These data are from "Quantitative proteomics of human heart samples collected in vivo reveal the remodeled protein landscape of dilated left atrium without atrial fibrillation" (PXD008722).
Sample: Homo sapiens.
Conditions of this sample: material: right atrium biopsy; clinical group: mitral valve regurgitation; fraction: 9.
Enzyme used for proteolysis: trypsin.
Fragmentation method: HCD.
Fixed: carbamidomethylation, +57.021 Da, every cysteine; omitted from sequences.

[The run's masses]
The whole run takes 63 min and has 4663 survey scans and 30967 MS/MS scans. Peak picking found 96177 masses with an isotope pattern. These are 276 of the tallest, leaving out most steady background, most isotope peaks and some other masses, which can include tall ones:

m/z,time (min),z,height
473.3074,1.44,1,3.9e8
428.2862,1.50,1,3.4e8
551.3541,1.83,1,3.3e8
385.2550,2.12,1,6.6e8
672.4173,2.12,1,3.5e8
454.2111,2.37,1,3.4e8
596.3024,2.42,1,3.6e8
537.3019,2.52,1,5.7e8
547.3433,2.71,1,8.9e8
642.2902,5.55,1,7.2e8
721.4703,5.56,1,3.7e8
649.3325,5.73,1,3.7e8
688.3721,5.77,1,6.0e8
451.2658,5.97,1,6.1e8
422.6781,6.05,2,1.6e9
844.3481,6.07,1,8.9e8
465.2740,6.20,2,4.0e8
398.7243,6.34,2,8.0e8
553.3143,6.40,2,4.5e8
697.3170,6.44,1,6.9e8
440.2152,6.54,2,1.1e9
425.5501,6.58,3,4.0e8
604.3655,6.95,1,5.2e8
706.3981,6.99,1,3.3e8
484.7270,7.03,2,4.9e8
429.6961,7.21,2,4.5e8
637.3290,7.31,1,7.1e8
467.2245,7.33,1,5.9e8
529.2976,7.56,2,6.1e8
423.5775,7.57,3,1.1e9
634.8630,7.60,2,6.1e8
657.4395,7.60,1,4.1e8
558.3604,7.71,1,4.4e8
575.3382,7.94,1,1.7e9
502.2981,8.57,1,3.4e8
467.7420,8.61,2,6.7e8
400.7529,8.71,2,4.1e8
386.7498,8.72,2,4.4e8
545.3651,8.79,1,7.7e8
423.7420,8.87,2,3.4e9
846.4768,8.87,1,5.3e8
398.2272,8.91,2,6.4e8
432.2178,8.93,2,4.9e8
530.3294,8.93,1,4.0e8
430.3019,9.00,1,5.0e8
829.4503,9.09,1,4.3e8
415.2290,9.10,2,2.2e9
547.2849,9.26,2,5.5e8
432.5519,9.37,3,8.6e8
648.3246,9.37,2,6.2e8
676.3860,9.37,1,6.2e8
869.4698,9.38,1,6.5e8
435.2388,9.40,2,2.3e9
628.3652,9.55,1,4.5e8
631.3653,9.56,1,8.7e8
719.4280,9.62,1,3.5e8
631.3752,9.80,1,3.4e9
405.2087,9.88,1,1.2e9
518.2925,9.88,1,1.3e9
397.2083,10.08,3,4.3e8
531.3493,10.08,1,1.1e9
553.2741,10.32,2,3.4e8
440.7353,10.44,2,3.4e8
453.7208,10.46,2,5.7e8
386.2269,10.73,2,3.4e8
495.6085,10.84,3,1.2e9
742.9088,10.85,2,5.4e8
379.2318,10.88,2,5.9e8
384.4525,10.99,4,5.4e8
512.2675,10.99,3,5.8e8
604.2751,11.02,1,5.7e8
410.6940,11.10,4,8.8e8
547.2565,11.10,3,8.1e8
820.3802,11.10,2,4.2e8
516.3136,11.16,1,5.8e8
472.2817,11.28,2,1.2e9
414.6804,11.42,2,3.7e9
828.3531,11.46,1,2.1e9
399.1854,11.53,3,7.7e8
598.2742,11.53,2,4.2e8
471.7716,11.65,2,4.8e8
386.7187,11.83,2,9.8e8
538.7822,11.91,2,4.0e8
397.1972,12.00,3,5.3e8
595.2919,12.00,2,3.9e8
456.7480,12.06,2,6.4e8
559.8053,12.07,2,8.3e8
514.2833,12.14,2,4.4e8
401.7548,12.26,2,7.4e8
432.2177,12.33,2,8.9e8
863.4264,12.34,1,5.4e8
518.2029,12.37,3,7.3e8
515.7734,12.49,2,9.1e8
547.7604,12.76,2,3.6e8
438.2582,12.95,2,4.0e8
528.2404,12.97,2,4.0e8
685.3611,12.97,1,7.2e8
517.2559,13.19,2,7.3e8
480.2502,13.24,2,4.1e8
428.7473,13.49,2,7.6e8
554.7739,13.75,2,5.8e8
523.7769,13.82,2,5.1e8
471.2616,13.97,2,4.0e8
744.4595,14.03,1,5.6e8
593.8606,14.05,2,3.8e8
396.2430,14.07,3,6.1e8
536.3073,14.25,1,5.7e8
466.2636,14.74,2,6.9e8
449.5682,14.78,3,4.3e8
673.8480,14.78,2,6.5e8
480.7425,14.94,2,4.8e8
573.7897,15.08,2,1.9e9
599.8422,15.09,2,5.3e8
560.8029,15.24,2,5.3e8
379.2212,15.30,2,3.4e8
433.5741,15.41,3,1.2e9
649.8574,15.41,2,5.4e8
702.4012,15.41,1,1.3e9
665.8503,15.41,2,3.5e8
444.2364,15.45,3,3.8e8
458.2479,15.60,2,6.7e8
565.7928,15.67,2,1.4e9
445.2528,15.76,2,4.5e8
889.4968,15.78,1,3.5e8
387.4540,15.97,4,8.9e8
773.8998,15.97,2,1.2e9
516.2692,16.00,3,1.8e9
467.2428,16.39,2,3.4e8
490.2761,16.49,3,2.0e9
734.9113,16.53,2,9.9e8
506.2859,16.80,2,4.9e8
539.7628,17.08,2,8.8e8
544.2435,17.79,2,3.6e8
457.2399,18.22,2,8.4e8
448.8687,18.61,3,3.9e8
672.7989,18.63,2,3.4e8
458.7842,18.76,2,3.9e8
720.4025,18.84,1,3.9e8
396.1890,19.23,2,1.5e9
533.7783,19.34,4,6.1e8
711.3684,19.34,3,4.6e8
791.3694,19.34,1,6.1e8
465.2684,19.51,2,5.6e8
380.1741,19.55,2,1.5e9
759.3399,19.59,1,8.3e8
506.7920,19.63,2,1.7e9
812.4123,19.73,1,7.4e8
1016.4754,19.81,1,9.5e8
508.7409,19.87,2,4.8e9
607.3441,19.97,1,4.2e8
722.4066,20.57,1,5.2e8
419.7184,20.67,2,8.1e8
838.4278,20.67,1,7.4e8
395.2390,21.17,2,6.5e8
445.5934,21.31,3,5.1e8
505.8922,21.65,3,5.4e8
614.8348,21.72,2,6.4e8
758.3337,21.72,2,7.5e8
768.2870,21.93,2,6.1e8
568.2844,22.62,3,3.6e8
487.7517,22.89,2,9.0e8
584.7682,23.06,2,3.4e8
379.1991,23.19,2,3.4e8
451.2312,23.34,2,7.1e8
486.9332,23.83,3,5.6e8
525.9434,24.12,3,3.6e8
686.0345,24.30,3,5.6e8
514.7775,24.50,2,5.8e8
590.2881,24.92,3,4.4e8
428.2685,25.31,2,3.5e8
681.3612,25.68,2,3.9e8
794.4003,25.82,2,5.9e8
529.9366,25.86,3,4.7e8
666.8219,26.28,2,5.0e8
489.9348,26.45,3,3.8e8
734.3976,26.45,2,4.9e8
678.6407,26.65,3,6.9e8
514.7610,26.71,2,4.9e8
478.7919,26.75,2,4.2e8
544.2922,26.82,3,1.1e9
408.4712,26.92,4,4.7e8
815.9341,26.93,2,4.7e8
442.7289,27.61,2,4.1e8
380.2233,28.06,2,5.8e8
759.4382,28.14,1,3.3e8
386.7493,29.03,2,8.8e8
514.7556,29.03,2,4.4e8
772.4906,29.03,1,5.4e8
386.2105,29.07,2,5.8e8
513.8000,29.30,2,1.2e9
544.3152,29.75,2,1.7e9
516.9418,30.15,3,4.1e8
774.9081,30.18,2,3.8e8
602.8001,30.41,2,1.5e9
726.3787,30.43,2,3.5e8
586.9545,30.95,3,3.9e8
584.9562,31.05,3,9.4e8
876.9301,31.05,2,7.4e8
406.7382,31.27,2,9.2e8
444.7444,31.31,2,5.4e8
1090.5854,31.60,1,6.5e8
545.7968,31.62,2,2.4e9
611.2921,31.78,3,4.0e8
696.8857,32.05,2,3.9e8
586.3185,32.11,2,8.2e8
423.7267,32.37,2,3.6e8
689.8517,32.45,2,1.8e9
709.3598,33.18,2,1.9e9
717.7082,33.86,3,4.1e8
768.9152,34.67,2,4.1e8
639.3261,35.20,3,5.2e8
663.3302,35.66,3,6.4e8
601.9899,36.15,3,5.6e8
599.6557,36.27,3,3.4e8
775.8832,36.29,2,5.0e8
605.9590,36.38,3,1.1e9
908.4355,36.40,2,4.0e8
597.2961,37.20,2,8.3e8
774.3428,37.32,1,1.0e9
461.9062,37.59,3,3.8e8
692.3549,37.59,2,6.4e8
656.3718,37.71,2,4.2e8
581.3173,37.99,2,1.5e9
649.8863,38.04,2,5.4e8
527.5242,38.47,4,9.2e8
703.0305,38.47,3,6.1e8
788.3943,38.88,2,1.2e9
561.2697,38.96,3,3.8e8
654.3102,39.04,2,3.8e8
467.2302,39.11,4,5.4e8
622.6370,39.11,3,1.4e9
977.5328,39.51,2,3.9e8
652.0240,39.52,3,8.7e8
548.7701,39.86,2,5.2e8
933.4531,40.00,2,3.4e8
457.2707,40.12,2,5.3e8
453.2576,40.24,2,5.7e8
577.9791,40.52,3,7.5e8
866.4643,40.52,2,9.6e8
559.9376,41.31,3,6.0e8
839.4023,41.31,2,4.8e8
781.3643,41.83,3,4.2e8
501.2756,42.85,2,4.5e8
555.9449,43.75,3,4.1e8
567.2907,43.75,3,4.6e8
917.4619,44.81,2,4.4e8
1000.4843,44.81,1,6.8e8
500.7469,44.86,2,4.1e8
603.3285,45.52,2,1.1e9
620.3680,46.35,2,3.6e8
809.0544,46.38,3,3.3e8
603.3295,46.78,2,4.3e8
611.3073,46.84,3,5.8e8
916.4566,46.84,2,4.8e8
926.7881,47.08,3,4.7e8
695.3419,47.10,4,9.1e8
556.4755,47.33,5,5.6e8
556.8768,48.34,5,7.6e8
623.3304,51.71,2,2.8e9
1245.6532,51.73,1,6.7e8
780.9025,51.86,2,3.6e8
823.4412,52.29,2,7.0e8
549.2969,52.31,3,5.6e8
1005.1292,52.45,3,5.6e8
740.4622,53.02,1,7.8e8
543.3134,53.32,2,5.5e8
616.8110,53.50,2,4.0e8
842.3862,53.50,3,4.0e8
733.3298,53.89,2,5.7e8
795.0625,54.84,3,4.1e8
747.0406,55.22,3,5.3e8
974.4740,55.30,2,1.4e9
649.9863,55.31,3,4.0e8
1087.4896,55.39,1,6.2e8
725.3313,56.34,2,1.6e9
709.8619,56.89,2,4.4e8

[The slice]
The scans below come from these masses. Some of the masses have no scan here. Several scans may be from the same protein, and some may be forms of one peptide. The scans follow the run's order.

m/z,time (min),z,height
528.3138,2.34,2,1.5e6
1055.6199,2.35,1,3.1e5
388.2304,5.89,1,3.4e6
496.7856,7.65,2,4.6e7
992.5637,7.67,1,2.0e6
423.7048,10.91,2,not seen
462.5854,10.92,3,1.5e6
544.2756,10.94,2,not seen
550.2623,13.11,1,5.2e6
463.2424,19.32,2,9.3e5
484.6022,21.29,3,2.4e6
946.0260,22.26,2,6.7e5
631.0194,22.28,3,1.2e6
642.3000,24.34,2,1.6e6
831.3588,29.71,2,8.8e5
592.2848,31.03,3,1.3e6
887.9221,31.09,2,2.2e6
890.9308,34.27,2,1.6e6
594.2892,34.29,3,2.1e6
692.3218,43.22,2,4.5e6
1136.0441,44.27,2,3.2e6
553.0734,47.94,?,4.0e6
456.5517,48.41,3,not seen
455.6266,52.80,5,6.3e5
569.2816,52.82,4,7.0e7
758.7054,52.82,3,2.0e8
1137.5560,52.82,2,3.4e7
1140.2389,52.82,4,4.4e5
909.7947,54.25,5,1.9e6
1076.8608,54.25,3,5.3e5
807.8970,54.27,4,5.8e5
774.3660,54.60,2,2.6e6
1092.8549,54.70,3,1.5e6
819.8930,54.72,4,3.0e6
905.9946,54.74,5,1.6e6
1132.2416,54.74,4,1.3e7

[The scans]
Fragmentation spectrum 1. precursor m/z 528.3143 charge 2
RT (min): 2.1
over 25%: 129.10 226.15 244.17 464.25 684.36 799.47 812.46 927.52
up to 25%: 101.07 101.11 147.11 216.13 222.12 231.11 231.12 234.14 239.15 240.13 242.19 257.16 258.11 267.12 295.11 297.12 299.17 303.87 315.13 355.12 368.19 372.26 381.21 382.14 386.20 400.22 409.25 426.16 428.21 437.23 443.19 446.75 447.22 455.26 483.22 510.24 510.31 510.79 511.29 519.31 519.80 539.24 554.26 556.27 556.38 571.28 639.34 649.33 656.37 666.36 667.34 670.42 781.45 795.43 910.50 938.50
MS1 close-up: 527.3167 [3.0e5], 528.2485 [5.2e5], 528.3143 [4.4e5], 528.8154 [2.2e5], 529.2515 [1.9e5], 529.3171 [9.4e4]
Ion assignments: {"147.11": "y1", "244.17": "y2", "372.26": "y3", "556.38": "y5", "670.42": "y6", "799.47": "y7", "927.52": "y8", "257.16": "b2", "386.20": "b3", "571.28": "b5", "684.36": "b6", "812.46": "b7", "455.26": "b8++", "129.10": "y1-H2O", "226.15": "y2-H2O", "781.45": "y7-H2O", "910.50": "y8-NH3", "239.15": "b2-H2O", "240.13": "b2-NH3", "368.19": "b3-H2O", "483.22": "b4-NH3", "554.26": "b5-NH3", "666.36": "b6-H2O", "667.34": "b6-NH3", "795.43": "b7-NH3", "446.75": "b8-NH3++", "101.11": "a1", "656.37": "a6", "519.31": "precursor-H2O++", "519.80": "precursor-NH3++", "242.19": "internal-LK", "258.11": "internal-QE", "297.12": "internal-ENA-H2O", "299.17": "internal-NAL", "315.13": "internal-ENA", "428.21": "internal-ENAL", "443.19": "internal-QENA", "101.07": "imm Q"}
Potential peptides:
1) KQENALKPK (prob. 0.99)
Protein: Large ribosomal subunit protein mL52 (MRPL52, Q86TS9)

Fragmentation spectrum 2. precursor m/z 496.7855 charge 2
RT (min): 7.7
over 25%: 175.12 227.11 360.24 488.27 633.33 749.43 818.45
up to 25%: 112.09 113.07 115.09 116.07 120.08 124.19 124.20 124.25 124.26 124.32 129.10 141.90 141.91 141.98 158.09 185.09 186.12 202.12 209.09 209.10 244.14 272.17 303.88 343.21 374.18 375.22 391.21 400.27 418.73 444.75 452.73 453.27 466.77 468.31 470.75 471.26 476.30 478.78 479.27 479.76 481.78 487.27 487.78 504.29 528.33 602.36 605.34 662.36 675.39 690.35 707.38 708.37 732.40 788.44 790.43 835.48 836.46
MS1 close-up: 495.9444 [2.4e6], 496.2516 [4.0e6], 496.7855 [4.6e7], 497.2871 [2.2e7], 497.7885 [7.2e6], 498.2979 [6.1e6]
Ion assignments: {"175.12": "y1", "360.24": "y3", "602.36": "y5", "749.43": "y6", "375.22": "y6++", "453.27": "y7++", "244.14": "b2", "391.21": "b3", "504.29": "b4", "633.33": "b5", "690.35": "b6", "818.45": "b7", "158.09": "y1-NH3", "343.21": "y3-NH3", "471.26": "y4-H2O", "732.40": "y6-NH3", "444.75": "y7-NH3++", "227.11": "b2-NH3", "374.18": "b3-NH3", "487.27": "b4-NH3", "476.30": "a4", "605.34": "a5", "662.36": "a6", "487.78": "precursor-H2O++", "488.27": "precursor-NH3++", "186.12": "internal-GK", "112.09": "imm R-NH3", "120.08": "imm F"}
Potential peptides:
1) SRFLEGKR (prob. 0.99)
Protein: NADH-ubiquinone oxidoreductase 75 kDa subunit, mitochondrial (NDUFS1, P28331)

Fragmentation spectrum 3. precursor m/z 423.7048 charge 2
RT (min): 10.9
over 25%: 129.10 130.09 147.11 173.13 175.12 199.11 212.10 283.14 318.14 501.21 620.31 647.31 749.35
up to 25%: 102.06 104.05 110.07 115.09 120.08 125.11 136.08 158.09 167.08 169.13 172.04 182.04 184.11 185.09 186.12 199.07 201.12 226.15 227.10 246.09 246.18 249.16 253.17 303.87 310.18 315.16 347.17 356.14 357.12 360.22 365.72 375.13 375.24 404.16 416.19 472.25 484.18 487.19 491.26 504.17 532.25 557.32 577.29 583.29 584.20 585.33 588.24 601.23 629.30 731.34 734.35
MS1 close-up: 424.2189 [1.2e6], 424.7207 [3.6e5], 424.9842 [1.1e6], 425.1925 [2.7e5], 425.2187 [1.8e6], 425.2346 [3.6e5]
Ion assignments: {"147.11": "y1", "246.18": "y2", "360.22": "y3", "491.26": "y4", "620.31": "y5", "749.35": "y6", "227.10": "b2", "356.14": "b3", "487.19": "b4", "601.23": "b5", "129.10": "y1-H2O", "130.09": "y1-NH3", "731.34": "y6-H2O", "584.20": "b5-NH3", "199.11": "a2", "357.12": "internal-EMN-H2O", "375.13": "internal-EMN", "504.17": "internal-EEMN", "102.06": "imm E", "104.05": "imm M"}
Potential peptides:
1) PEEMNVK (prob. 0.99)
Protein: Myosin light chain 4 (MYL4, P12829)

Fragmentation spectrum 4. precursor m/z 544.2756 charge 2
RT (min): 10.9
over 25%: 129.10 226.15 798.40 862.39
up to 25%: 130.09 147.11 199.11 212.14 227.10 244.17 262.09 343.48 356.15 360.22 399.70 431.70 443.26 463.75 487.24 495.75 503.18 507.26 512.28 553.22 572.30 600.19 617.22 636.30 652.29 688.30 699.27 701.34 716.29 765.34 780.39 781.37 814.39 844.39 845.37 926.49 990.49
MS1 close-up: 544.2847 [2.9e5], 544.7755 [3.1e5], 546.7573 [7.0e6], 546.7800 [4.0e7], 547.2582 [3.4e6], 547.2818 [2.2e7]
Compared with scan 3, the neutral mass is about 241.14 Da heavier. Recurring here: that scan's y1 and y3. Moved by the same mass: that scan's y6 to 990.49 (y8 here).
Ion assignments: {"147.11": "y1", "360.22": "y3", "507.26": "y4", "636.30": "y5", "765.34": "y6", "862.39": "y7", "431.70": "y7++", "990.49": "y8", "495.75": "y8++", "226.15": "b2", "129.10": "y1-H2O", "130.09": "y1-NH3", "443.26": "y4-CH4SO", "572.30": "y5-CH4SO", "701.34": "y6-CH4SO", "798.40": "y7-CH4SO", "844.39": "y7-H2O", "845.37": "y7-NH3", "399.70": "y7-CH4SO++", "926.49": "y8-CH4SO", "463.75": "y8-CH4SO++", "487.24": "y8-NH3++", "512.28": "precursor-CH4SO++", "199.11": "internal-PE-CO", "227.10": "internal-PE", "262.09": "internal-M(ox)N", "356.15": "internal-PEE", "503.18": "internal-PEEM(ox)", "617.22": "internal-PEEM(ox)N", "716.29": "internal-PEEM(ox)NV"}
Potential peptides:
1) PKPEEM(ox)NVK (prob. 0.99)
Protein: Myosin light chain 4 (MYL4, P12829)

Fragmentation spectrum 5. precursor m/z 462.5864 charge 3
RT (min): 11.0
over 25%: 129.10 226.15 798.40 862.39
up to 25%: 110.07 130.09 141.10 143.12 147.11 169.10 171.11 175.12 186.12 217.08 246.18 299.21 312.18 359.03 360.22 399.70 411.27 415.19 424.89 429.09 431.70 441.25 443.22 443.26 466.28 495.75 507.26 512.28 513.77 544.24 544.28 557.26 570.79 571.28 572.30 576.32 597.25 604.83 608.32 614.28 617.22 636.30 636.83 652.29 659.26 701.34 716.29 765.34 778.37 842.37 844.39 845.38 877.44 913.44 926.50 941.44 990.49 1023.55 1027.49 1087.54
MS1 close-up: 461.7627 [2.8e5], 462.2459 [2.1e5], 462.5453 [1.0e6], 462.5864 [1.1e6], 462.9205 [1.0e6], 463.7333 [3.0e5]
Compared with scan 4, this peptide measures about 298.20 Da heavier. Recurring here: scan 4's y3, y4, y5, y6, y7, y7++, y8 and y8++.
Ion assignments: {"147.11": "y1", "246.18": "y2", "360.22": "y3", "507.26": "y4", "636.30": "y5", "765.34": "y6", "862.39": "y7", "431.70": "y7++", "990.49": "y8", "495.75": "y8++", "1087.54": "y9", "544.28": "y9++", "608.32": "y10++", "636.83": "y11++", "424.89": "y11+++", "171.11": "b2", "299.21": "b3", "513.77": "b9++", "570.79": "b10++", "129.10": "y1-H2O", "130.09": "y1-NH3", "443.26": "y4-CH4SO", "572.30": "y5-CH4SO", "701.34": "y6-CH4SO", "798.40": "y7-CH4SO", "844.39": "y7-H2O", "845.38": "y7-NH3", "399.70": "y7-CH4SO++", "926.50": "y8-CH4SO", "1023.55": "y9-CH4SO", "512.28": "y9-CH4SO++", "576.32": "y10-CH4SO++", "604.83": "y11-CH4SO++", "141.10": "b3-H2O++", "143.12": "a2", "441.25": "precursor-CH4SO+++", "411.27": "internal-GKPK", "617.22": "internal-PEEM(ox)N", "716.29": "internal-PEEM(ox)NV"}
Potential peptides:
1) LGKPKPEEM(ox)NVK (prob. 0.99)
Protein: Myosin light chain 4 (MYL4, P12829)

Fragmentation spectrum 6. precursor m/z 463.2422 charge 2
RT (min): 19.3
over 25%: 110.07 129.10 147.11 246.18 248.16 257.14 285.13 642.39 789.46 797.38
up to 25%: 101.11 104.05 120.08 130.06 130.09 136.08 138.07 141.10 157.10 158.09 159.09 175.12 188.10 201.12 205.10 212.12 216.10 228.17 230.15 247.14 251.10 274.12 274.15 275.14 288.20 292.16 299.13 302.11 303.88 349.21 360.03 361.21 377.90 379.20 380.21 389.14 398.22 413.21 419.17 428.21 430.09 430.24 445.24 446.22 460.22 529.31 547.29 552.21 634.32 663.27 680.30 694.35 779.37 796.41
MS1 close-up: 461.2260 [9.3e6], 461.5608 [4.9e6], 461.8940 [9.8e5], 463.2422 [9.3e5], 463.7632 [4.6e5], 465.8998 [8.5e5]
Ion assignments: {"147.11": "y1", "246.18": "y2", "361.21": "y3", "547.29": "y4", "634.32": "y5", "797.38": "y6", "292.16": "b2", "379.20": "b3", "680.30": "b5", "779.37": "b6", "129.10": "y1-H2O", "130.09": "y1-NH3", "228.17": "y2-H2O", "274.15": "b2-H2O", "275.14": "b2-NH3", "663.27": "b5-NH3", "101.11": "a1", "389.14": "internal-SWD", "552.21": "internal-YSWD", "136.08": "imm Y", "159.09": "imm W"}
Potential peptides:
1) KYSWDVK (prob. 0.99)
Protein: Pseudouridine-5'-phosphatase (PUDP, Q08623)

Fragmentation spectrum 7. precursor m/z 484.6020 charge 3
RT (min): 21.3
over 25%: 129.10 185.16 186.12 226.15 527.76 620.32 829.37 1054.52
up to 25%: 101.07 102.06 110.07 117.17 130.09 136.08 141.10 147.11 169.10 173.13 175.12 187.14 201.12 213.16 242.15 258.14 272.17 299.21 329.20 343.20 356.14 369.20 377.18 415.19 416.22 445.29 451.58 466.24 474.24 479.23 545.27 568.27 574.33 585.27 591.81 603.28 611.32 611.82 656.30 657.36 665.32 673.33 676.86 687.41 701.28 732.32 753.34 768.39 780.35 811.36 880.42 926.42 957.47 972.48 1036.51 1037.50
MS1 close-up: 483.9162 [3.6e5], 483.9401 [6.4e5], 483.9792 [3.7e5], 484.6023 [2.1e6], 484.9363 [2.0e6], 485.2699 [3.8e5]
Ion assignments: {"147.11": "y1", "343.20": "y3", "474.24": "y4", "603.28": "y5", "732.32": "y6", "829.37": "y7", "415.19": "y7++", "957.47": "y8", "479.23": "y8++", "1054.52": "y9", "527.76": "y9++", "591.81": "y10++", "620.32": "y11++", "676.86": "y12++", "451.58": "y12+++", "213.16": "b2", "129.10": "y1-H2O", "130.09": "y1-NH3", "585.27": "y5-H2O", "811.36": "y7-H2O", "1036.51": "y9-H2O", "1037.50": "y9-NH3", "611.32": "y11-H2O++", "185.16": "a2", "186.12": "internal-GK", "226.15": "internal-KP", "299.21": "internal-LGK", "356.14": "internal-PEE", "102.06": "imm E", "611.82": "y11-H2O++ M+1"}
Potential peptides:
1) VLGKPKPEEMN(-nh3)VK (prob. 0.70)
Protein: Myosin light chain 4 (MYL4, P12829), if the peptide is right

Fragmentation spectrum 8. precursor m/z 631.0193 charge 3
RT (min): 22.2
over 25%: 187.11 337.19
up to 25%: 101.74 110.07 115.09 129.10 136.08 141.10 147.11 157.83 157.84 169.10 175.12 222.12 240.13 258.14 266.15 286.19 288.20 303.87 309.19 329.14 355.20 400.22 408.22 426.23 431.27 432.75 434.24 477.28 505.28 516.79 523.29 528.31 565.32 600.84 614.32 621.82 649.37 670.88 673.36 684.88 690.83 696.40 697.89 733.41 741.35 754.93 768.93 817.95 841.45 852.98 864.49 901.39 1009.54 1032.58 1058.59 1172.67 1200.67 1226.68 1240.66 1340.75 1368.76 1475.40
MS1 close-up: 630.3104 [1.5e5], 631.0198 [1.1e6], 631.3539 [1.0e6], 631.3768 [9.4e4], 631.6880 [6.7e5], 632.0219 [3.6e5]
Ion assignments: {"187.11": "y2", "355.20": "y4", "426.23": "y5", "523.29": "y6", "258.14": "b2", "400.22": "b4", "528.31": "b5", "696.40": "b7", "864.49": "b9", "432.75": "b9++", "1032.58": "b11", "516.79": "b11++", "565.32": "b12++", "1200.67": "b13", "600.84": "b13++", "649.37": "b14++", "1368.76": "b15", "684.88": "b15++", "733.41": "b16++", "768.93": "b17++", "852.98": "b19++", "169.10": "y2-H2O", "337.19": "y4-H2O", "240.13": "b2-H2O", "1172.67": "a13", "266.15": "internal-PAP", "434.24": "internal-PAPAP", "505.28": "internal-PAPAPA"}
Potential peptides:
1) KEAAKPAPAPAPAPAPAPAPA (prob. 0.99)
Protein: Myosin light chain 4 (MYL4, P12829)

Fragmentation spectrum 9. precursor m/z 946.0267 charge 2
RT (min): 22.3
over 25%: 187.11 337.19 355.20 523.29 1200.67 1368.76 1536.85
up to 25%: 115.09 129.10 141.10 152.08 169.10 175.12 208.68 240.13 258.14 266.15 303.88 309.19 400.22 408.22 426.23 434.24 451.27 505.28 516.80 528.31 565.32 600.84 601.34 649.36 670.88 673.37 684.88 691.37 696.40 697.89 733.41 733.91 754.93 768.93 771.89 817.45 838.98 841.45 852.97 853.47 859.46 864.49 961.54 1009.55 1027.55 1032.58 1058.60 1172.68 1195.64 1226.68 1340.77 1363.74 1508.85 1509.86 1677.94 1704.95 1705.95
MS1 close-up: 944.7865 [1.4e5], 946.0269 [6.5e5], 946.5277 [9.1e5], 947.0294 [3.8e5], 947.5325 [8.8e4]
The same neutral mass as scan 8, at another charge and at about the same time. The peaks in common include that scan's b15++, b16++, b17++, b19++, y2, y4, y5 and y6.
Ion assignments: {"187.11": "y2", "355.20": "y4", "426.23": "y5", "523.29": "y6", "691.37": "y8", "859.46": "y10", "1027.55": "y12", "1195.64": "y14", "1363.74": "y16", "258.14": "b2", "400.22": "b4", "528.31": "b5", "696.40": "b7", "864.49": "b9", "961.54": "b10", "1032.58": "b11", "516.80": "b11++", "565.32": "b12++", "1200.67": "b13", "600.84": "b13++", "649.36": "b14++", "1368.76": "b15", "684.88": "b15++", "733.41": "b16++", "1536.85": "b17", "768.93": "b17++", "817.45": "b18++", "1704.95": "b19", "852.97": "b19++", "169.10": "y2-H2O", "337.19": "y4-H2O", "240.13": "b2-H2O", "1172.68": "a13", "1340.77": "a15", "1508.85": "a17", "266.15": "internal-PAP", "434.24": "internal-PAPAP", "505.28": "internal-PAPAPA", "601.34": "b13++ M+1", "853.47": "b19++ M+1", "1509.86": "a17 M+1", "1705.95": "b19 M+1"}
Potential peptides:
1) KEAAKPAPAPAPAPAPAPAPA (prob. 0.99)
Protein: Myosin light chain 4 (MYL4, P12829)

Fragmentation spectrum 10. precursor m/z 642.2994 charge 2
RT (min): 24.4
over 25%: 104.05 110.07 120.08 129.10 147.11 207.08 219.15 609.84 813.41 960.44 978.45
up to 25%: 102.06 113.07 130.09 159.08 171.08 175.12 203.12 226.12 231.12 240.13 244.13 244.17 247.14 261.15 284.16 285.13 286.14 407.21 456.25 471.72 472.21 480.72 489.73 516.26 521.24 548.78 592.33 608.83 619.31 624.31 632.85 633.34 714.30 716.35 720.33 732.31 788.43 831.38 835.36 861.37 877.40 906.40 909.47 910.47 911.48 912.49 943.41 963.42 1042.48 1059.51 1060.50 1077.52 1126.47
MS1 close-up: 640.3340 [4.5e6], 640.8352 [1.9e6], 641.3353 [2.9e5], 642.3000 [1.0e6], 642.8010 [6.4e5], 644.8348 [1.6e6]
Ion assignments: {"207.08": "y2", "247.14": "b2", "619.31": "b5", "877.40": "b8", "978.45": "b9", "489.73": "b9++", "1077.52": "b10", "960.44": "b9-H2O", "480.72": "b9-H2O++", "1059.51": "b10-H2O", "1060.50": "b10-NH3", "219.15": "a2", "159.08": "internal-GT", "203.12": "internal-VM-CO", "231.12": "internal-VM", "244.13": "internal-DK", "102.06": "imm E", "104.05": "imm M", "120.08": "imm F"}
Potential peptides:
1) VFDKESNGTVMG (prob. 0.75)
Protein: Myosin light chain 4 (MYL4, P12829), if the peptide is right

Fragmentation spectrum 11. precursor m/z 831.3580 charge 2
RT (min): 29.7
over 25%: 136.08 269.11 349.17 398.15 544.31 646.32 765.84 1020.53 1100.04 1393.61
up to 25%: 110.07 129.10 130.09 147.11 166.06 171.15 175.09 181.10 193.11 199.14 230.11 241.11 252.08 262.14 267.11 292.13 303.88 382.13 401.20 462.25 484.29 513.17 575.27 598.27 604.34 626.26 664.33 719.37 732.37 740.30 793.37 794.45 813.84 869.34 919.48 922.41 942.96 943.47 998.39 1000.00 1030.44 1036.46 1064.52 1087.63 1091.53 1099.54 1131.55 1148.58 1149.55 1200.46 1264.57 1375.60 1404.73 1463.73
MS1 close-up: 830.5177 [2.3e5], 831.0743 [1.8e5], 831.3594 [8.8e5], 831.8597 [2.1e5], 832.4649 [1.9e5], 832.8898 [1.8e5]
Ion assignments: {"147.11": "y1", "262.14": "y2", "349.17": "y3", "462.25": "y4", "664.33": "y5", "793.37": "y6", "922.41": "y7", "1036.46": "y8", "1264.57": "y10", "1393.61": "y11", "765.84": "y12++", "269.11": "b2", "398.15": "b3", "513.17": "b4", "626.26": "b5", "740.30": "b6", "869.34": "b7", "998.39": "b8", "1200.46": "b9", "129.10": "y1-H2O", "130.09": "y1-NH3", "646.32": "y5-H2O", "1375.60": "y11-H2O", "241.11": "a2", "598.27": "a5", "267.11": "internal-HE", "382.13": "internal-HED", "110.07": "imm H"}
Potential peptides:
1) MHEDINEEW(ox)ISDK (prob. 0.90)
Protein: NADH-ubiquinone oxidoreductase 75 kDa subunit, mitochondrial (NDUFS1, P28331)

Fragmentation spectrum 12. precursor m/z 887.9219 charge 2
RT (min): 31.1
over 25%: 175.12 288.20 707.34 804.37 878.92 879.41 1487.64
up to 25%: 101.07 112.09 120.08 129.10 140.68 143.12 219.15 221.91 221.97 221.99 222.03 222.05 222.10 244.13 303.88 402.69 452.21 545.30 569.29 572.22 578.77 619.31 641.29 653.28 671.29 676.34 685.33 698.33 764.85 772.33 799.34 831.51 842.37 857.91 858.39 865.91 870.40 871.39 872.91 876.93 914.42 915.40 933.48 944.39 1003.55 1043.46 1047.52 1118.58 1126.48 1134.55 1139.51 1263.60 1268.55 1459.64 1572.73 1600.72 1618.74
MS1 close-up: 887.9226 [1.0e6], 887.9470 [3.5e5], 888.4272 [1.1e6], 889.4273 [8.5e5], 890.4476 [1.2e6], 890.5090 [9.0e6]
Ion assignments: {"175.12": "y1", "288.20": "y2", "545.30": "y5", "676.34": "y6", "933.48": "y9", "1047.52": "y10", "1134.55": "y11", "1263.60": "y12", "764.85": "y14++", "641.29": "b5", "842.37": "b7", "1487.64": "b14", "1600.72": "b15", "671.29": "b13-NH3++", "219.15": "a2", "1459.64": "a14", "1572.73": "a15", "878.92": "precursor-H2O++", "879.41": "precursor-NH3++", "112.09": "imm R-NH3", "120.08": "imm F"}
Potential peptides:
1) VFDKESNGTVMGAELR with a sodium ion in place of a proton (+21.982 Da); the site is not settled (prob. 0.90)
Protein: Myosin light chain 4 (MYL4, P12829)

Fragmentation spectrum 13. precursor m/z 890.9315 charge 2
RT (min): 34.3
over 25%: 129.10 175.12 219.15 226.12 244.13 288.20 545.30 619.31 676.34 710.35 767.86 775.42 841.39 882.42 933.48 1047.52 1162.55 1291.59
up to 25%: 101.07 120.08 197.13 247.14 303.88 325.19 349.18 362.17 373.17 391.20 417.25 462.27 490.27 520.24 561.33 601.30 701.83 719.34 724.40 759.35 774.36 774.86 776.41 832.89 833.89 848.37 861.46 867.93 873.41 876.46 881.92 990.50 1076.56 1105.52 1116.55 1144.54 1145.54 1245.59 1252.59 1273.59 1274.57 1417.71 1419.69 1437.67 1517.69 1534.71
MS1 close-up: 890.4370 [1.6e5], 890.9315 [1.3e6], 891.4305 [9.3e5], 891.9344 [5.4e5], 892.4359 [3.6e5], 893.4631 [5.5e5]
Relative to scan 12, the neutral mass is about 6.02 Da heavier. Recurring here: that scan's y1, y2, y5, y6, y9 and y10. Moved by the same mass, divided by the ion's charge: that scan's b7 to 848.37, y14++ to 767.86.
Ion assignments: {"175.12": "y1", "288.20": "y2", "417.25": "y3", "545.30": "y5", "676.34": "y6", "775.42": "y7", "876.46": "y8", "933.48": "y9", "1047.52": "y10", "1162.55": "y11", "1291.59": "y12", "1419.69": "y13", "710.35": "y13++", "1534.71": "y14", "767.86": "y14++", "841.39": "y15++", "247.14": "b2", "362.17": "b3", "490.27": "b4", "619.31": "b5", "848.37": "b7", "1105.52": "b10", "1144.54": "y11-H2O", "1273.59": "y12-H2O", "1274.57": "y12-NH3", "701.83": "y13-NH3++", "1517.69": "y14-NH3", "759.35": "y14-NH3++", "832.89": "y15-NH3++", "601.30": "b5-H2O", "219.15": "a2", "881.92": "precursor-H2O++", "882.42": "precursor-NH3++", "244.13": "internal-DK", "373.17": "internal-DKE", "391.20": "internal-FDK", "520.24": "internal-FDKE", "120.08": "imm F", "1145.54": "y11-H2O M+1"}
Potential peptides:
1) VFDKES(fo)NGTVMGAELR (prob. 0.90)
Protein: Myosin light chain 4 (MYL4, P12829)

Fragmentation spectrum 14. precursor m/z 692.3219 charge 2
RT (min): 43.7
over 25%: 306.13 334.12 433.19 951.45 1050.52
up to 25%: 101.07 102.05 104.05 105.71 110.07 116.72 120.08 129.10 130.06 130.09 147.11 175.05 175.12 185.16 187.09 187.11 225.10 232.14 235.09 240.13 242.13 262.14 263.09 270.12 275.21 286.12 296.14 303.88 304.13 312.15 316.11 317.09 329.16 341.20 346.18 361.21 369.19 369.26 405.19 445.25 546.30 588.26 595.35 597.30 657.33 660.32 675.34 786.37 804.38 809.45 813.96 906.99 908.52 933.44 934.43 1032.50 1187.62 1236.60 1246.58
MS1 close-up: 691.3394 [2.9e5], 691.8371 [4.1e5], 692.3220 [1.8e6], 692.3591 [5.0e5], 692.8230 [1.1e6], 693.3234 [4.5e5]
Ion assignments: {"175.12": "y1", "232.14": "y2", "346.18": "y3", "445.25": "y4", "546.30": "y5", "675.34": "y6", "804.38": "y7", "951.45": "y8", "1050.52": "y9", "1236.60": "y10", "334.12": "b2", "433.19": "b3", "329.16": "y3-NH3", "657.33": "y6-H2O", "786.37": "y7-H2O", "933.44": "y8-H2O", "934.43": "y8-NH3", "1032.50": "y9-H2O", "270.12": "b2-CH4SO", "316.11": "b2-H2O", "369.19": "b3-CH4SO", "306.13": "a2", "405.19": "a3", "660.32": "precursor-CH4SO++", "102.05": "imm E", "104.05": "imm M", "120.08": "imm F"}
Potential peptides:
1) M(ox)WVFEETVNGR (prob. 0.99)
Protein: Glycerol-3-phosphate dehydrogenase 1-like protein (GPD1L, Q8N335)

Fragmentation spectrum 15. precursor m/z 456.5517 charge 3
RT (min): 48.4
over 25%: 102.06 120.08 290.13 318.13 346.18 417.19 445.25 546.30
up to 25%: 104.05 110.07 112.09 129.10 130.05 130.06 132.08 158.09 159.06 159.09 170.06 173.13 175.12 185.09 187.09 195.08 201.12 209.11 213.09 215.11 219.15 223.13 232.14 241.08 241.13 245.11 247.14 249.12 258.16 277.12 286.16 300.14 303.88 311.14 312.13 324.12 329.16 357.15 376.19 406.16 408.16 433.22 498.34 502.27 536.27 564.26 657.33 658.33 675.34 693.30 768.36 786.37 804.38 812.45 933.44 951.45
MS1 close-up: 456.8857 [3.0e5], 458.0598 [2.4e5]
Compared with scan 14, this peptide measures about 16.00 Da lighter. The peaks in common include scan 14's y1, y2, y3, y4, y5, y6, y7 and y8. Moved by the same mass: that scan's b2 to 318.13, b3 to 417.19.
Ion assignments: {"175.12": "y1", "232.14": "y2", "346.18": "y3", "445.25": "y4", "223.13": "y4++", "546.30": "y5", "675.34": "y6", "804.38": "y7", "951.45": "y8", "318.13": "b2", "417.19": "b3", "564.26": "b4", "693.30": "b5", "158.09": "y1-NH3", "215.11": "y2-NH3", "329.16": "y3-NH3", "657.33": "y6-H2O", "786.37": "y7-H2O", "933.44": "y8-H2O", "290.13": "a2", "536.27": "a4", "173.13": "internal-TV-CO", "201.12": "internal-TV", "219.15": "internal-VF-CO", "247.14": "internal-VF", "249.12": "internal-FE-CO", "258.16": "internal-WV-CO", "277.12": "internal-FE", "286.16": "internal-WV", "376.19": "internal-VFE", "406.16": "internal-FEE", "433.22": "internal-WVF", "102.06": "imm E", "104.05": "imm M", "112.09": "imm R-NH3", "120.08": "imm F", "159.09": "imm W"}
Potential peptides:
1) MWVFEETVNGR (prob. 0.99)
Protein: Glycerol-3-phosphate dehydrogenase 1-like protein (GPD1L, Q8N335)

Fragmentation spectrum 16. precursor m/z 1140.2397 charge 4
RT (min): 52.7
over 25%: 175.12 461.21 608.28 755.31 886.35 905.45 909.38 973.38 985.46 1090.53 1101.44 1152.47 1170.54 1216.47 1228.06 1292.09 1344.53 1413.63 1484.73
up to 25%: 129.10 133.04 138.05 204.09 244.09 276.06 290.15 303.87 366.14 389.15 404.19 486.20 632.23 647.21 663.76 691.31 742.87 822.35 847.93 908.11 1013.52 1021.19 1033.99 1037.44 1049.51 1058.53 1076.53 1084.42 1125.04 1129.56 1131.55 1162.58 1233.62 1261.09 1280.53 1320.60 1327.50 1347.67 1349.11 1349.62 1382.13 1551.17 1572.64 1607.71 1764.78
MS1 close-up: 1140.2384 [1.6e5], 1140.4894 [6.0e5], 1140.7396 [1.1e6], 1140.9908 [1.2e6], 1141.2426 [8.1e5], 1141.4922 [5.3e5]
Ion assignments: {"175.12": "y1", "290.15": "y2", "404.19": "y3", "461.21": "y4", "608.28": "y5", "755.31": "y6", "886.35": "y7", "973.38": "y8", "1101.44": "y9", "1216.47": "y10", "1344.53": "y11", "1572.64": "y13", "1049.51": "b9", "1162.58": "b10", "1233.62": "b11", "1347.67": "b12", "1484.73": "b13", "742.87": "b13++", "847.93": "b15++", "905.45": "b16++", "985.46": "b17++", "1033.99": "b18++", "1090.53": "b19++", "1170.54": "b20++", "1228.06": "b21++", "1292.09": "b22++", "1320.60": "b23++", "1349.11": "b24++", "1413.63": "b25++", "1551.17": "b27++", "1607.71": "b28++", "691.31": "y6-CH4SO", "822.35": "y7-CH4SO", "909.38": "y8-CH4SO", "1037.44": "y9-CH4SO", "1084.42": "y9-NH3", "1152.47": "y10-CH4SO", "1280.53": "y11-CH4SO", "1327.50": "y11-NH3", "663.76": "y11-H2O++", "244.09": "internal-DQ", "276.06": "internal-DC", "389.15": "internal-LDC", "486.20": "internal-PLDC", "133.04": "imm C(cam)", "1349.62": "b24++ M+1"}
Potential peptides:
1) AREGVM(ox)EFLLANHPLDCPICDQGGECDLQDQSMM(ox)FGNDR (prob. 0.95)
Protein: NADH-ubiquinone oxidoreductase 75 kDa subunit, mitochondrial (NDUFS1, P28331)

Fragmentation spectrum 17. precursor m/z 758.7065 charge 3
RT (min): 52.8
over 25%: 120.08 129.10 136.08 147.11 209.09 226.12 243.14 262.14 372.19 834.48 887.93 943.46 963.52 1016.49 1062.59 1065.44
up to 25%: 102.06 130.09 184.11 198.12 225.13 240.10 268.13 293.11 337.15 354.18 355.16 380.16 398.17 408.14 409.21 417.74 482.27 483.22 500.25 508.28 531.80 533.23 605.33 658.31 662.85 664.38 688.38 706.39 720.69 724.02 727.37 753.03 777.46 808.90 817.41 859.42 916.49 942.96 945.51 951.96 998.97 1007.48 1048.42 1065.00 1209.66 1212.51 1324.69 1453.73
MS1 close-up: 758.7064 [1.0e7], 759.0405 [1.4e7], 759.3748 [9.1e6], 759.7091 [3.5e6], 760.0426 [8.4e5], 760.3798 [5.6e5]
Ion assignments: {"147.11": "y1", "262.14": "y2", "409.21": "y3", "508.28": "y4", "664.38": "y5", "777.46": "y6", "834.48": "y7", "417.74": "y7++", "963.52": "y8", "482.27": "y8++", "1062.59": "y9", "531.80": "y9++", "1209.66": "y10", "605.33": "y10++", "1324.69": "y11", "662.85": "y11++", "1453.73": "y12", "727.37": "y12++", "808.90": "y13++", "859.42": "y14++", "887.93": "y15++", "951.96": "y16++", "1016.49": "y17++", "720.69": "y18+++", "243.14": "b2", "372.19": "b3", "500.25": "b4", "658.31": "b6", "1065.44": "b9", "533.23": "b9++", "1212.51": "b10", "129.10": "y1-H2O", "130.09": "y1-NH3", "945.51": "y8-H2O", "942.96": "y16-H2O++", "943.46": "y16-NH3++", "1007.48": "y17-H2O++", "225.13": "b2-H2O", "226.12": "b2-NH3", "354.18": "b3-H2O", "355.16": "b3-NH3", "483.22": "b4-NH3", "1048.42": "b9-NH3", "753.03": "precursor-NH3+++", "293.11": "internal-YE", "408.14": "internal-YED", "102.06": "imm E", "120.08": "imm F", "136.08": "imm Y"}
Potential peptides:
1) NKEQGTYEDFVEGLRVFDK (prob. 0.99)
Protein: Myosin light chain 4 (MYL4, P12829)

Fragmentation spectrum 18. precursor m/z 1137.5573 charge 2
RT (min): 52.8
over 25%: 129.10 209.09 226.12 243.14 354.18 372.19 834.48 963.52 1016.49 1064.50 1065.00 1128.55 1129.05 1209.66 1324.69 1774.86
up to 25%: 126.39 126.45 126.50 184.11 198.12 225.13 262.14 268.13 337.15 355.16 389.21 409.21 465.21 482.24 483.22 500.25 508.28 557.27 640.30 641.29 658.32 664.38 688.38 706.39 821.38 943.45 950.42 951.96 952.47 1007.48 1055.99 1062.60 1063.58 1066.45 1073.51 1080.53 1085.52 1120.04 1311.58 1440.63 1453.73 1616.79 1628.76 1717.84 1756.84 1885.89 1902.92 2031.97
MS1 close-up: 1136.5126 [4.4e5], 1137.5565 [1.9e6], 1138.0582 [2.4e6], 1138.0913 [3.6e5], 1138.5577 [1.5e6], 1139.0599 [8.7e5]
Same neutral mass as scan 17, in a different charge state and at about the same time. Shared peaks include scan 17's y7, y8, y9, y10, y11, y12, y16++ and y17++.
Ion assignments: {"262.14": "y2", "409.21": "y3", "508.28": "y4", "664.38": "y5", "834.48": "y7", "963.52": "y8", "1062.60": "y9", "1209.66": "y10", "1324.69": "y11", "1453.73": "y12", "1616.79": "y13", "1717.84": "y14", "1774.86": "y15", "1902.92": "y16", "951.96": "y16++", "2031.97": "y17", "1016.49": "y17++", "1080.53": "y18++", "243.14": "b2", "372.19": "b3", "500.25": "b4", "557.27": "b5", "658.32": "b6", "821.38": "b7", "950.42": "b8", "1311.58": "b11", "1440.63": "b12", "1064.50": "b18++", "129.10": "y1-H2O", "1756.84": "y15-H2O", "1885.89": "y16-NH3", "943.45": "y16-NH3++", "1007.48": "y17-H2O++", "225.13": "b2-H2O", "226.12": "b2-NH3", "354.18": "b3-H2O", "355.16": "b3-NH3", "482.24": "b4-H2O", "483.22": "b4-NH3", "640.30": "b6-H2O", "641.29": "b6-NH3", "1055.99": "b18-NH3++", "1128.55": "precursor-H2O++", "1129.05": "precursor-NH3++", "952.47": "y16++ M+1", "1065.00": "b18++ M+1"}
Potential peptides:
1) NKEQGTYEDFVEGLRVFDK (prob. 0.99)
Protein: Myosin light chain 4 (MYL4, P12829)

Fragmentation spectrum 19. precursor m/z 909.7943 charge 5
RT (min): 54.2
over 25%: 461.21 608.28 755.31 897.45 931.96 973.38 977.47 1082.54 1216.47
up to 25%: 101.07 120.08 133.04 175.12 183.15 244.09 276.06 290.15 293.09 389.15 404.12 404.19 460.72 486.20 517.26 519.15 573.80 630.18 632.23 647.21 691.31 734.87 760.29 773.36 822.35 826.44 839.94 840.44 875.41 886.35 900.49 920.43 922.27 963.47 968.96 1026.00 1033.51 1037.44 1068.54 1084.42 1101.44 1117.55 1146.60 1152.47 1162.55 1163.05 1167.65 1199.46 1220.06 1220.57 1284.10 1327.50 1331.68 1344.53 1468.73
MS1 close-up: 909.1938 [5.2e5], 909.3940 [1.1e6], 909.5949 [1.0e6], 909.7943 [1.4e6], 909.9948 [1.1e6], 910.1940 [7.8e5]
Ion assignments: {"175.12": "y1", "290.15": "y2", "404.19": "y3", "461.21": "y4", "608.28": "y5", "755.31": "y6", "886.35": "y7", "973.38": "y8", "1101.44": "y9", "1216.47": "y10", "1344.53": "y11", "773.36": "b7", "920.43": "b8", "460.72": "b8++", "1033.51": "b9", "517.26": "b9++", "1146.60": "b10", "573.80": "b10++", "1331.68": "b12", "1468.73": "b13", "734.87": "b13++", "839.94": "b15++", "897.45": "b16++", "977.47": "b17++", "1026.00": "b18++", "1082.54": "b19++", "1162.55": "b20++", "1220.06": "b21++", "1284.10": "b22++", "875.41": "b23+++", "691.31": "y6-CH4SO", "822.35": "y7-CH4SO", "1037.44": "y9-CH4SO", "1084.42": "y9-NH3", "1152.47": "y10-CH4SO", "1327.50": "y11-NH3", "968.96": "b17-NH3++", "244.09": "internal-DQ", "276.06": "internal-DC", "389.15": "internal-LDC", "404.12": "internal-CDQ", "486.20": "internal-PLDC", "101.07": "imm Q", "120.08": "imm F", "133.04": "imm C(cam)", "840.44": "b15++ M+1", "1163.05": "b20++ M+1", "1220.57": "b21++ M+1"}
Potential peptides:
1) AREGVMEFLLANHPLDCPICDQGGECDLQDQSMM(ox)FGNDR via the M+3 peak (prob. 0.95)
Protein: NADH-ubiquinone oxidoreductase 75 kDa subunit, mitochondrial (NDUFS1, P28331)

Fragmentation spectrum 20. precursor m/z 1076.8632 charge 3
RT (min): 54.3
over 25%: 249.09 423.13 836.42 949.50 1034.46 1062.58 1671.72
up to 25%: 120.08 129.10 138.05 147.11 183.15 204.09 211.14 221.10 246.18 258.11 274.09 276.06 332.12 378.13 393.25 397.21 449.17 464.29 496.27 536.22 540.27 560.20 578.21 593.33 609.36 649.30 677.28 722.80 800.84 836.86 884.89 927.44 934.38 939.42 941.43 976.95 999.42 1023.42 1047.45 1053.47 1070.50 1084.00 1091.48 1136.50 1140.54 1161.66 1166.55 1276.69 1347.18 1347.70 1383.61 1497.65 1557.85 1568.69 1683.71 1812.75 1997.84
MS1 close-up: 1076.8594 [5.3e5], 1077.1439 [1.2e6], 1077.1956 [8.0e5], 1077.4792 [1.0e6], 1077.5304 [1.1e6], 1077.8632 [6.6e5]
Ion assignments: {"147.11": "y1", "540.27": "y4", "836.42": "y8", "949.50": "y9", "1062.58": "y10", "1161.66": "y11", "1276.69": "y12", "1347.70": "y13", "1557.85": "y15", "1347.18": "y26++", "276.06": "b2", "423.13": "b3", "536.22": "b4", "649.30": "b5", "722.80": "b12++", "800.84": "b14++", "1671.72": "b15", "884.89": "b16++", "941.43": "b17++", "976.95": "b18++", "1034.46": "b19++", "1084.00": "b20++", "1140.54": "b21++", "129.10": "y1-H2O", "183.15": "internal-PI-CO", "211.14": "internal-PI", "397.21": "internal-PIAD", "496.27": "internal-PIADV", "609.36": "internal-PIADVI", "120.08": "imm F"}
Potential peptides:
1) DCFIIYQ(deam)GHHGDVGAPIADVILPGAAYTEK (prob. 0.90)
Protein: NADH-ubiquinone oxidoreductase 75 kDa subunit, mitochondrial (NDUFS1, P28331)

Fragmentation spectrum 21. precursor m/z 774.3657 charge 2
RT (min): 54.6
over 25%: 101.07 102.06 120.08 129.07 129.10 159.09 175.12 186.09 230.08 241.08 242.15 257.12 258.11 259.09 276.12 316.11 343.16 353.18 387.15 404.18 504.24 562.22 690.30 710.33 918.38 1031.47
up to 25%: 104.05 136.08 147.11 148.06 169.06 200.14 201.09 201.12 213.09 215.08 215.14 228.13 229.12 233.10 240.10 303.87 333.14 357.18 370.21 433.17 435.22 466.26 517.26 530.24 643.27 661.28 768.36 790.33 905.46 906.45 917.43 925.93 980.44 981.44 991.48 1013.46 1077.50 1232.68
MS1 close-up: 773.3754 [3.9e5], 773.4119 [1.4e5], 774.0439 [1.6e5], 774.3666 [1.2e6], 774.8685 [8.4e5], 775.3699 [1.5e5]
Ion assignments: {"148.06": "y1", "276.12": "y2", "333.14": "y3", "404.18": "y4", "517.26": "y5", "233.10": "b2", "433.17": "b4", "562.22": "b5", "661.28": "b6", "790.33": "b7", "918.38": "b8", "1031.47": "b9", "258.11": "y2-H2O", "259.09": "y2-NH3", "316.11": "y3-NH3", "387.15": "y4-NH3", "215.08": "b2-H2O", "643.27": "b6-H2O", "1013.46": "b9-H2O", "242.15": "internal-LAG", "257.12": "internal-AGQ", "357.18": "internal-VEQ", "370.21": "internal-LAGQ", "101.07": "imm Q", "102.06": "imm E", "104.05": "imm M"}
Potential peptides:
1) MTEAEVEQLLAGQE (prob. 0.99)
Protein: Myosin light chain 4 (MYL4, P12829)

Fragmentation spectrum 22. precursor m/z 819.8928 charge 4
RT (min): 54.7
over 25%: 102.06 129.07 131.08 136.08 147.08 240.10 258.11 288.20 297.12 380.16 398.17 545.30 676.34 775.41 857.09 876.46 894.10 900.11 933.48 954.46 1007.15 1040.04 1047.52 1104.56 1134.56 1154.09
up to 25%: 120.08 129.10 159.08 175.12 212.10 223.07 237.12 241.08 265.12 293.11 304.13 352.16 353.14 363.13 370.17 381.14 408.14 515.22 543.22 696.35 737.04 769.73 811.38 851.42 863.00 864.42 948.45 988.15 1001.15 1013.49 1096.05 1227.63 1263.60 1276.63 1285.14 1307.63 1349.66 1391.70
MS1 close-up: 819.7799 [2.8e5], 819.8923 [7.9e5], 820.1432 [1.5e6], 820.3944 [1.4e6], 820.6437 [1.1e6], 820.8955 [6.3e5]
Relative to scan 13, this peptide measures about 1495.69 Da heavier. Recurring here: scan 13's y1, y2, y5, y6, y7, y8, y9 and y10.
Ion assignments: {"175.12": "y1", "288.20": "y2", "545.30": "y5", "676.34": "y6", "775.41": "y7", "876.46": "y8", "933.48": "y9", "1047.52": "y10", "1134.56": "y11", "1263.60": "y12", "1391.70": "y13", "696.35": "y13++", "1040.04": "y19++", "1104.56": "y20++", "1154.09": "y21++", "769.73": "y21+++", "1227.63": "y22++", "1285.14": "y23++", "857.09": "y23+++", "1349.66": "y24++", "900.11": "y24+++", "954.46": "y25+++", "988.15": "y26+++", "1007.15": "y27+++", "258.11": "b2", "1096.05": "y20-NH3++", "1276.63": "y23-NH3++", "240.10": "b2-H2O", "241.08": "b2-NH3", "297.12": "b3-H2O", "398.17": "b4-H2O", "102.06": "a1", "129.07": "internal-GA", "131.08": "internal-GT-CO", "159.08": "internal-GT", "237.12": "internal-TY-CO", "265.12": "internal-TY", "293.11": "internal-YE", "408.14": "internal-YED", "120.08": "imm F", "136.08": "imm Y"}
Potential peptides:
1) EQGTYEDFVEGLRVFDKESNGTVMGAELR (prob. 0.99)
Protein: Myosin light chain 4 (MYL4, P12829)

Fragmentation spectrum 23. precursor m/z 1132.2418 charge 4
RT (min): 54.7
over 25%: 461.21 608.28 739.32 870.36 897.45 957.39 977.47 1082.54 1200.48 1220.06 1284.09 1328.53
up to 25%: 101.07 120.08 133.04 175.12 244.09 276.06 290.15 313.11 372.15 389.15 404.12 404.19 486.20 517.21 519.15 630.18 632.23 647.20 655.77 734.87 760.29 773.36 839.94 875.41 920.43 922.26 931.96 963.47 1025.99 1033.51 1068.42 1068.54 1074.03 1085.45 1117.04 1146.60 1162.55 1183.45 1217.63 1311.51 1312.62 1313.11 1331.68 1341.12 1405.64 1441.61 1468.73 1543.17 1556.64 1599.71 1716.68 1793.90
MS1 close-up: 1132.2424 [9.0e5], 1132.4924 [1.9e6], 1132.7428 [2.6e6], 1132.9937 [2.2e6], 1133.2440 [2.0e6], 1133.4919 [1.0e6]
Relative to scan 16, this peptide measures about 31.99 Da lighter. Recurring here: scan 16's y1, y2, y3, y4 and y5.
Ion assignments: {"175.12": "y1", "290.15": "y2", "404.19": "y3", "461.21": "y4", "608.28": "y5", "739.32": "y6", "870.36": "y7", "957.39": "y8", "1085.45": "y9", "1200.48": "y10", "1328.53": "y11", "1441.61": "y12", "1556.64": "y13", "1716.68": "y14", "773.36": "b7", "920.43": "b8", "1033.51": "b9", "1146.60": "b10", "1217.63": "b11", "1331.68": "b12", "1468.73": "b13", "734.87": "b13++", "839.94": "b15++", "1793.90": "b16", "897.45": "b16++", "977.47": "b17++", "1025.99": "b18++", "1082.54": "b19++", "1162.55": "b20++", "1220.06": "b21++", "1284.09": "b22++", "875.41": "b23+++", "1341.12": "b24++", "1405.64": "b25++", "1543.17": "b27++", "1599.71": "b28++", "1068.42": "y9-NH3", "1183.45": "y10-NH3", "1311.51": "y11-NH3", "655.77": "y11-H2O++", "1074.03": "b19-NH3++", "244.09": "internal-DQ", "276.06": "internal-DC", "372.15": "internal-QDQ", "389.15": "internal-LDC", "404.12": "internal-CDQ", "486.20": "internal-PLDC", "517.21": "internal-ICDQ", "101.07": "imm Q", "120.08": "imm F", "133.04": "imm C(cam)"}
Potential peptides:
1) AREGVMEFLLANHPLDCPICDQGGECDLQDQSMMFGNDR (prob. 0.99)
Protein: NADH-ubiquinone oxidoreductase 75 kDa subunit, mitochondrial (NDUFS1, P28331)

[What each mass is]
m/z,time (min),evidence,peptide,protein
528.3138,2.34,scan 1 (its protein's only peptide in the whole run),KQENALKPK,MRPL52 (rests on one peptide)
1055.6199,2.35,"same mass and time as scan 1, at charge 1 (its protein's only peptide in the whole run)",KQENALKPK,MRPL52 (rests on one peptide)
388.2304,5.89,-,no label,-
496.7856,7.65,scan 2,SRFLEGKR,NDUFS1
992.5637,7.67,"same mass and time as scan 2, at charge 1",SRFLEGKR,NDUFS1
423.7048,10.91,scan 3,PEEMNVK,MYL4
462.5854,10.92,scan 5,LGKPKPEEM(ox)NVK,MYL4
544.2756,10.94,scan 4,PKPEEM(ox)NVK,MYL4
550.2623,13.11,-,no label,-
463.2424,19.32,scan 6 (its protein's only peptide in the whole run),KYSWDVK,PUDP (rests on one peptide)
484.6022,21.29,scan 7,VLGKPKPEEMN(-nh3)VK (uncertain),"MYL4, if the peptide is right"
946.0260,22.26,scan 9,KEAAKPAPAPAPAPAPAPAPA,MYL4
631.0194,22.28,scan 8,KEAAKPAPAPAPAPAPAPAPA,MYL4
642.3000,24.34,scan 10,VFDKESNGTVMG (uncertain),"MYL4, if the peptide is right"
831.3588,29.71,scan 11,MHEDINEEW(ox)ISDK,NDUFS1
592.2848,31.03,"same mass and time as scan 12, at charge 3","VFDKESNGTVMGAELR, carrying a sodium ion in place of a proton (+21.982 Da) at an undetermined site",MYL4
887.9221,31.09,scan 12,"VFDKESNGTVMGAELR and a sodium ion in place of a proton (+21.982 Da), position not fixed by the fragments",MYL4
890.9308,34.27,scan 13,VFDKES(fo)NGTVMGAELR,MYL4
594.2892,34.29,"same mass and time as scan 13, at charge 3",VFDKES(fo)NGTVMGAELR,MYL4
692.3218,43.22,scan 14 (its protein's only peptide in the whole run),M(ox)WVFEETVNGR,GPD1L (rests on one peptide)
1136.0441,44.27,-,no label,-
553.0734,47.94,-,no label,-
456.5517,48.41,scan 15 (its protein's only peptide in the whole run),MWVFEETVNGR,GPD1L (rests on one peptide)
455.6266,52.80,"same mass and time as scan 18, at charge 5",NKEQGTYEDFVEGLRVFDK,MYL4
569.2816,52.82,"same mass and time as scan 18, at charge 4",NKEQGTYEDFVEGLRVFDK,MYL4
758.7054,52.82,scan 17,NKEQGTYEDFVEGLRVFDK,MYL4
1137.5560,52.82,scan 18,NKEQGTYEDFVEGLRVFDK,MYL4
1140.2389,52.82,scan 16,AREGVM(ox)EFLLANHPLDCPICDQGGECDLQDQSMM(ox)FGNDR,NDUFS1
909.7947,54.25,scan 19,AREGVMEFLLANHPLDCPICDQGGECDLQDQSMM(ox)FGNDR via the M+3 peak,NDUFS1
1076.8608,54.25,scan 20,DCFIIYQ(deam)GHHGDVGAPIADVILPGAAYTEK,NDUFS1
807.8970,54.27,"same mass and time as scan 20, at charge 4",DCFIIYQ(deam)GHHGDVGAPIADVILPGAAYTEK,NDUFS1
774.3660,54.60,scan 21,MTEAEVEQLLAGQE,MYL4
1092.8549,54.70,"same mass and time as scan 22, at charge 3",EQGTYEDFVEGLRVFDKESNGTVMGAELR,MYL4
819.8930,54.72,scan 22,EQGTYEDFVEGLRVFDKESNGTVMGAELR,MYL4
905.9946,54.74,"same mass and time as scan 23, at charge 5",AREGVMEFLLANHPLDCPICDQGGECDLQDQSMMFGNDR,NDUFS1
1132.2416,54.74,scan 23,AREGVMEFLLANHPLDCPICDQGGECDLQDQSMMFGNDR,NDUFS1

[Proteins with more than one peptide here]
- Scans 2, 11, 16, 19, 20 and 23: 4 peptides of NADH-ubiquinone oxidoreductase 75 kDa subunit, mitochondrial (NDUFS1, P28331). These scans cover residues 112-158, 277-289 and 563-592 of its 727 residues.
- Scans 3, 4, 5, 8, 9, 12, 13, 17, 18, 21 and 22: 8 peptides of Myosin light chain 4 (MYL4, P12829). These scans cover residues 10-30, 98-109, 126-156 and 166-179 of its 197 residues. Scans 7 and 10 may belong here too.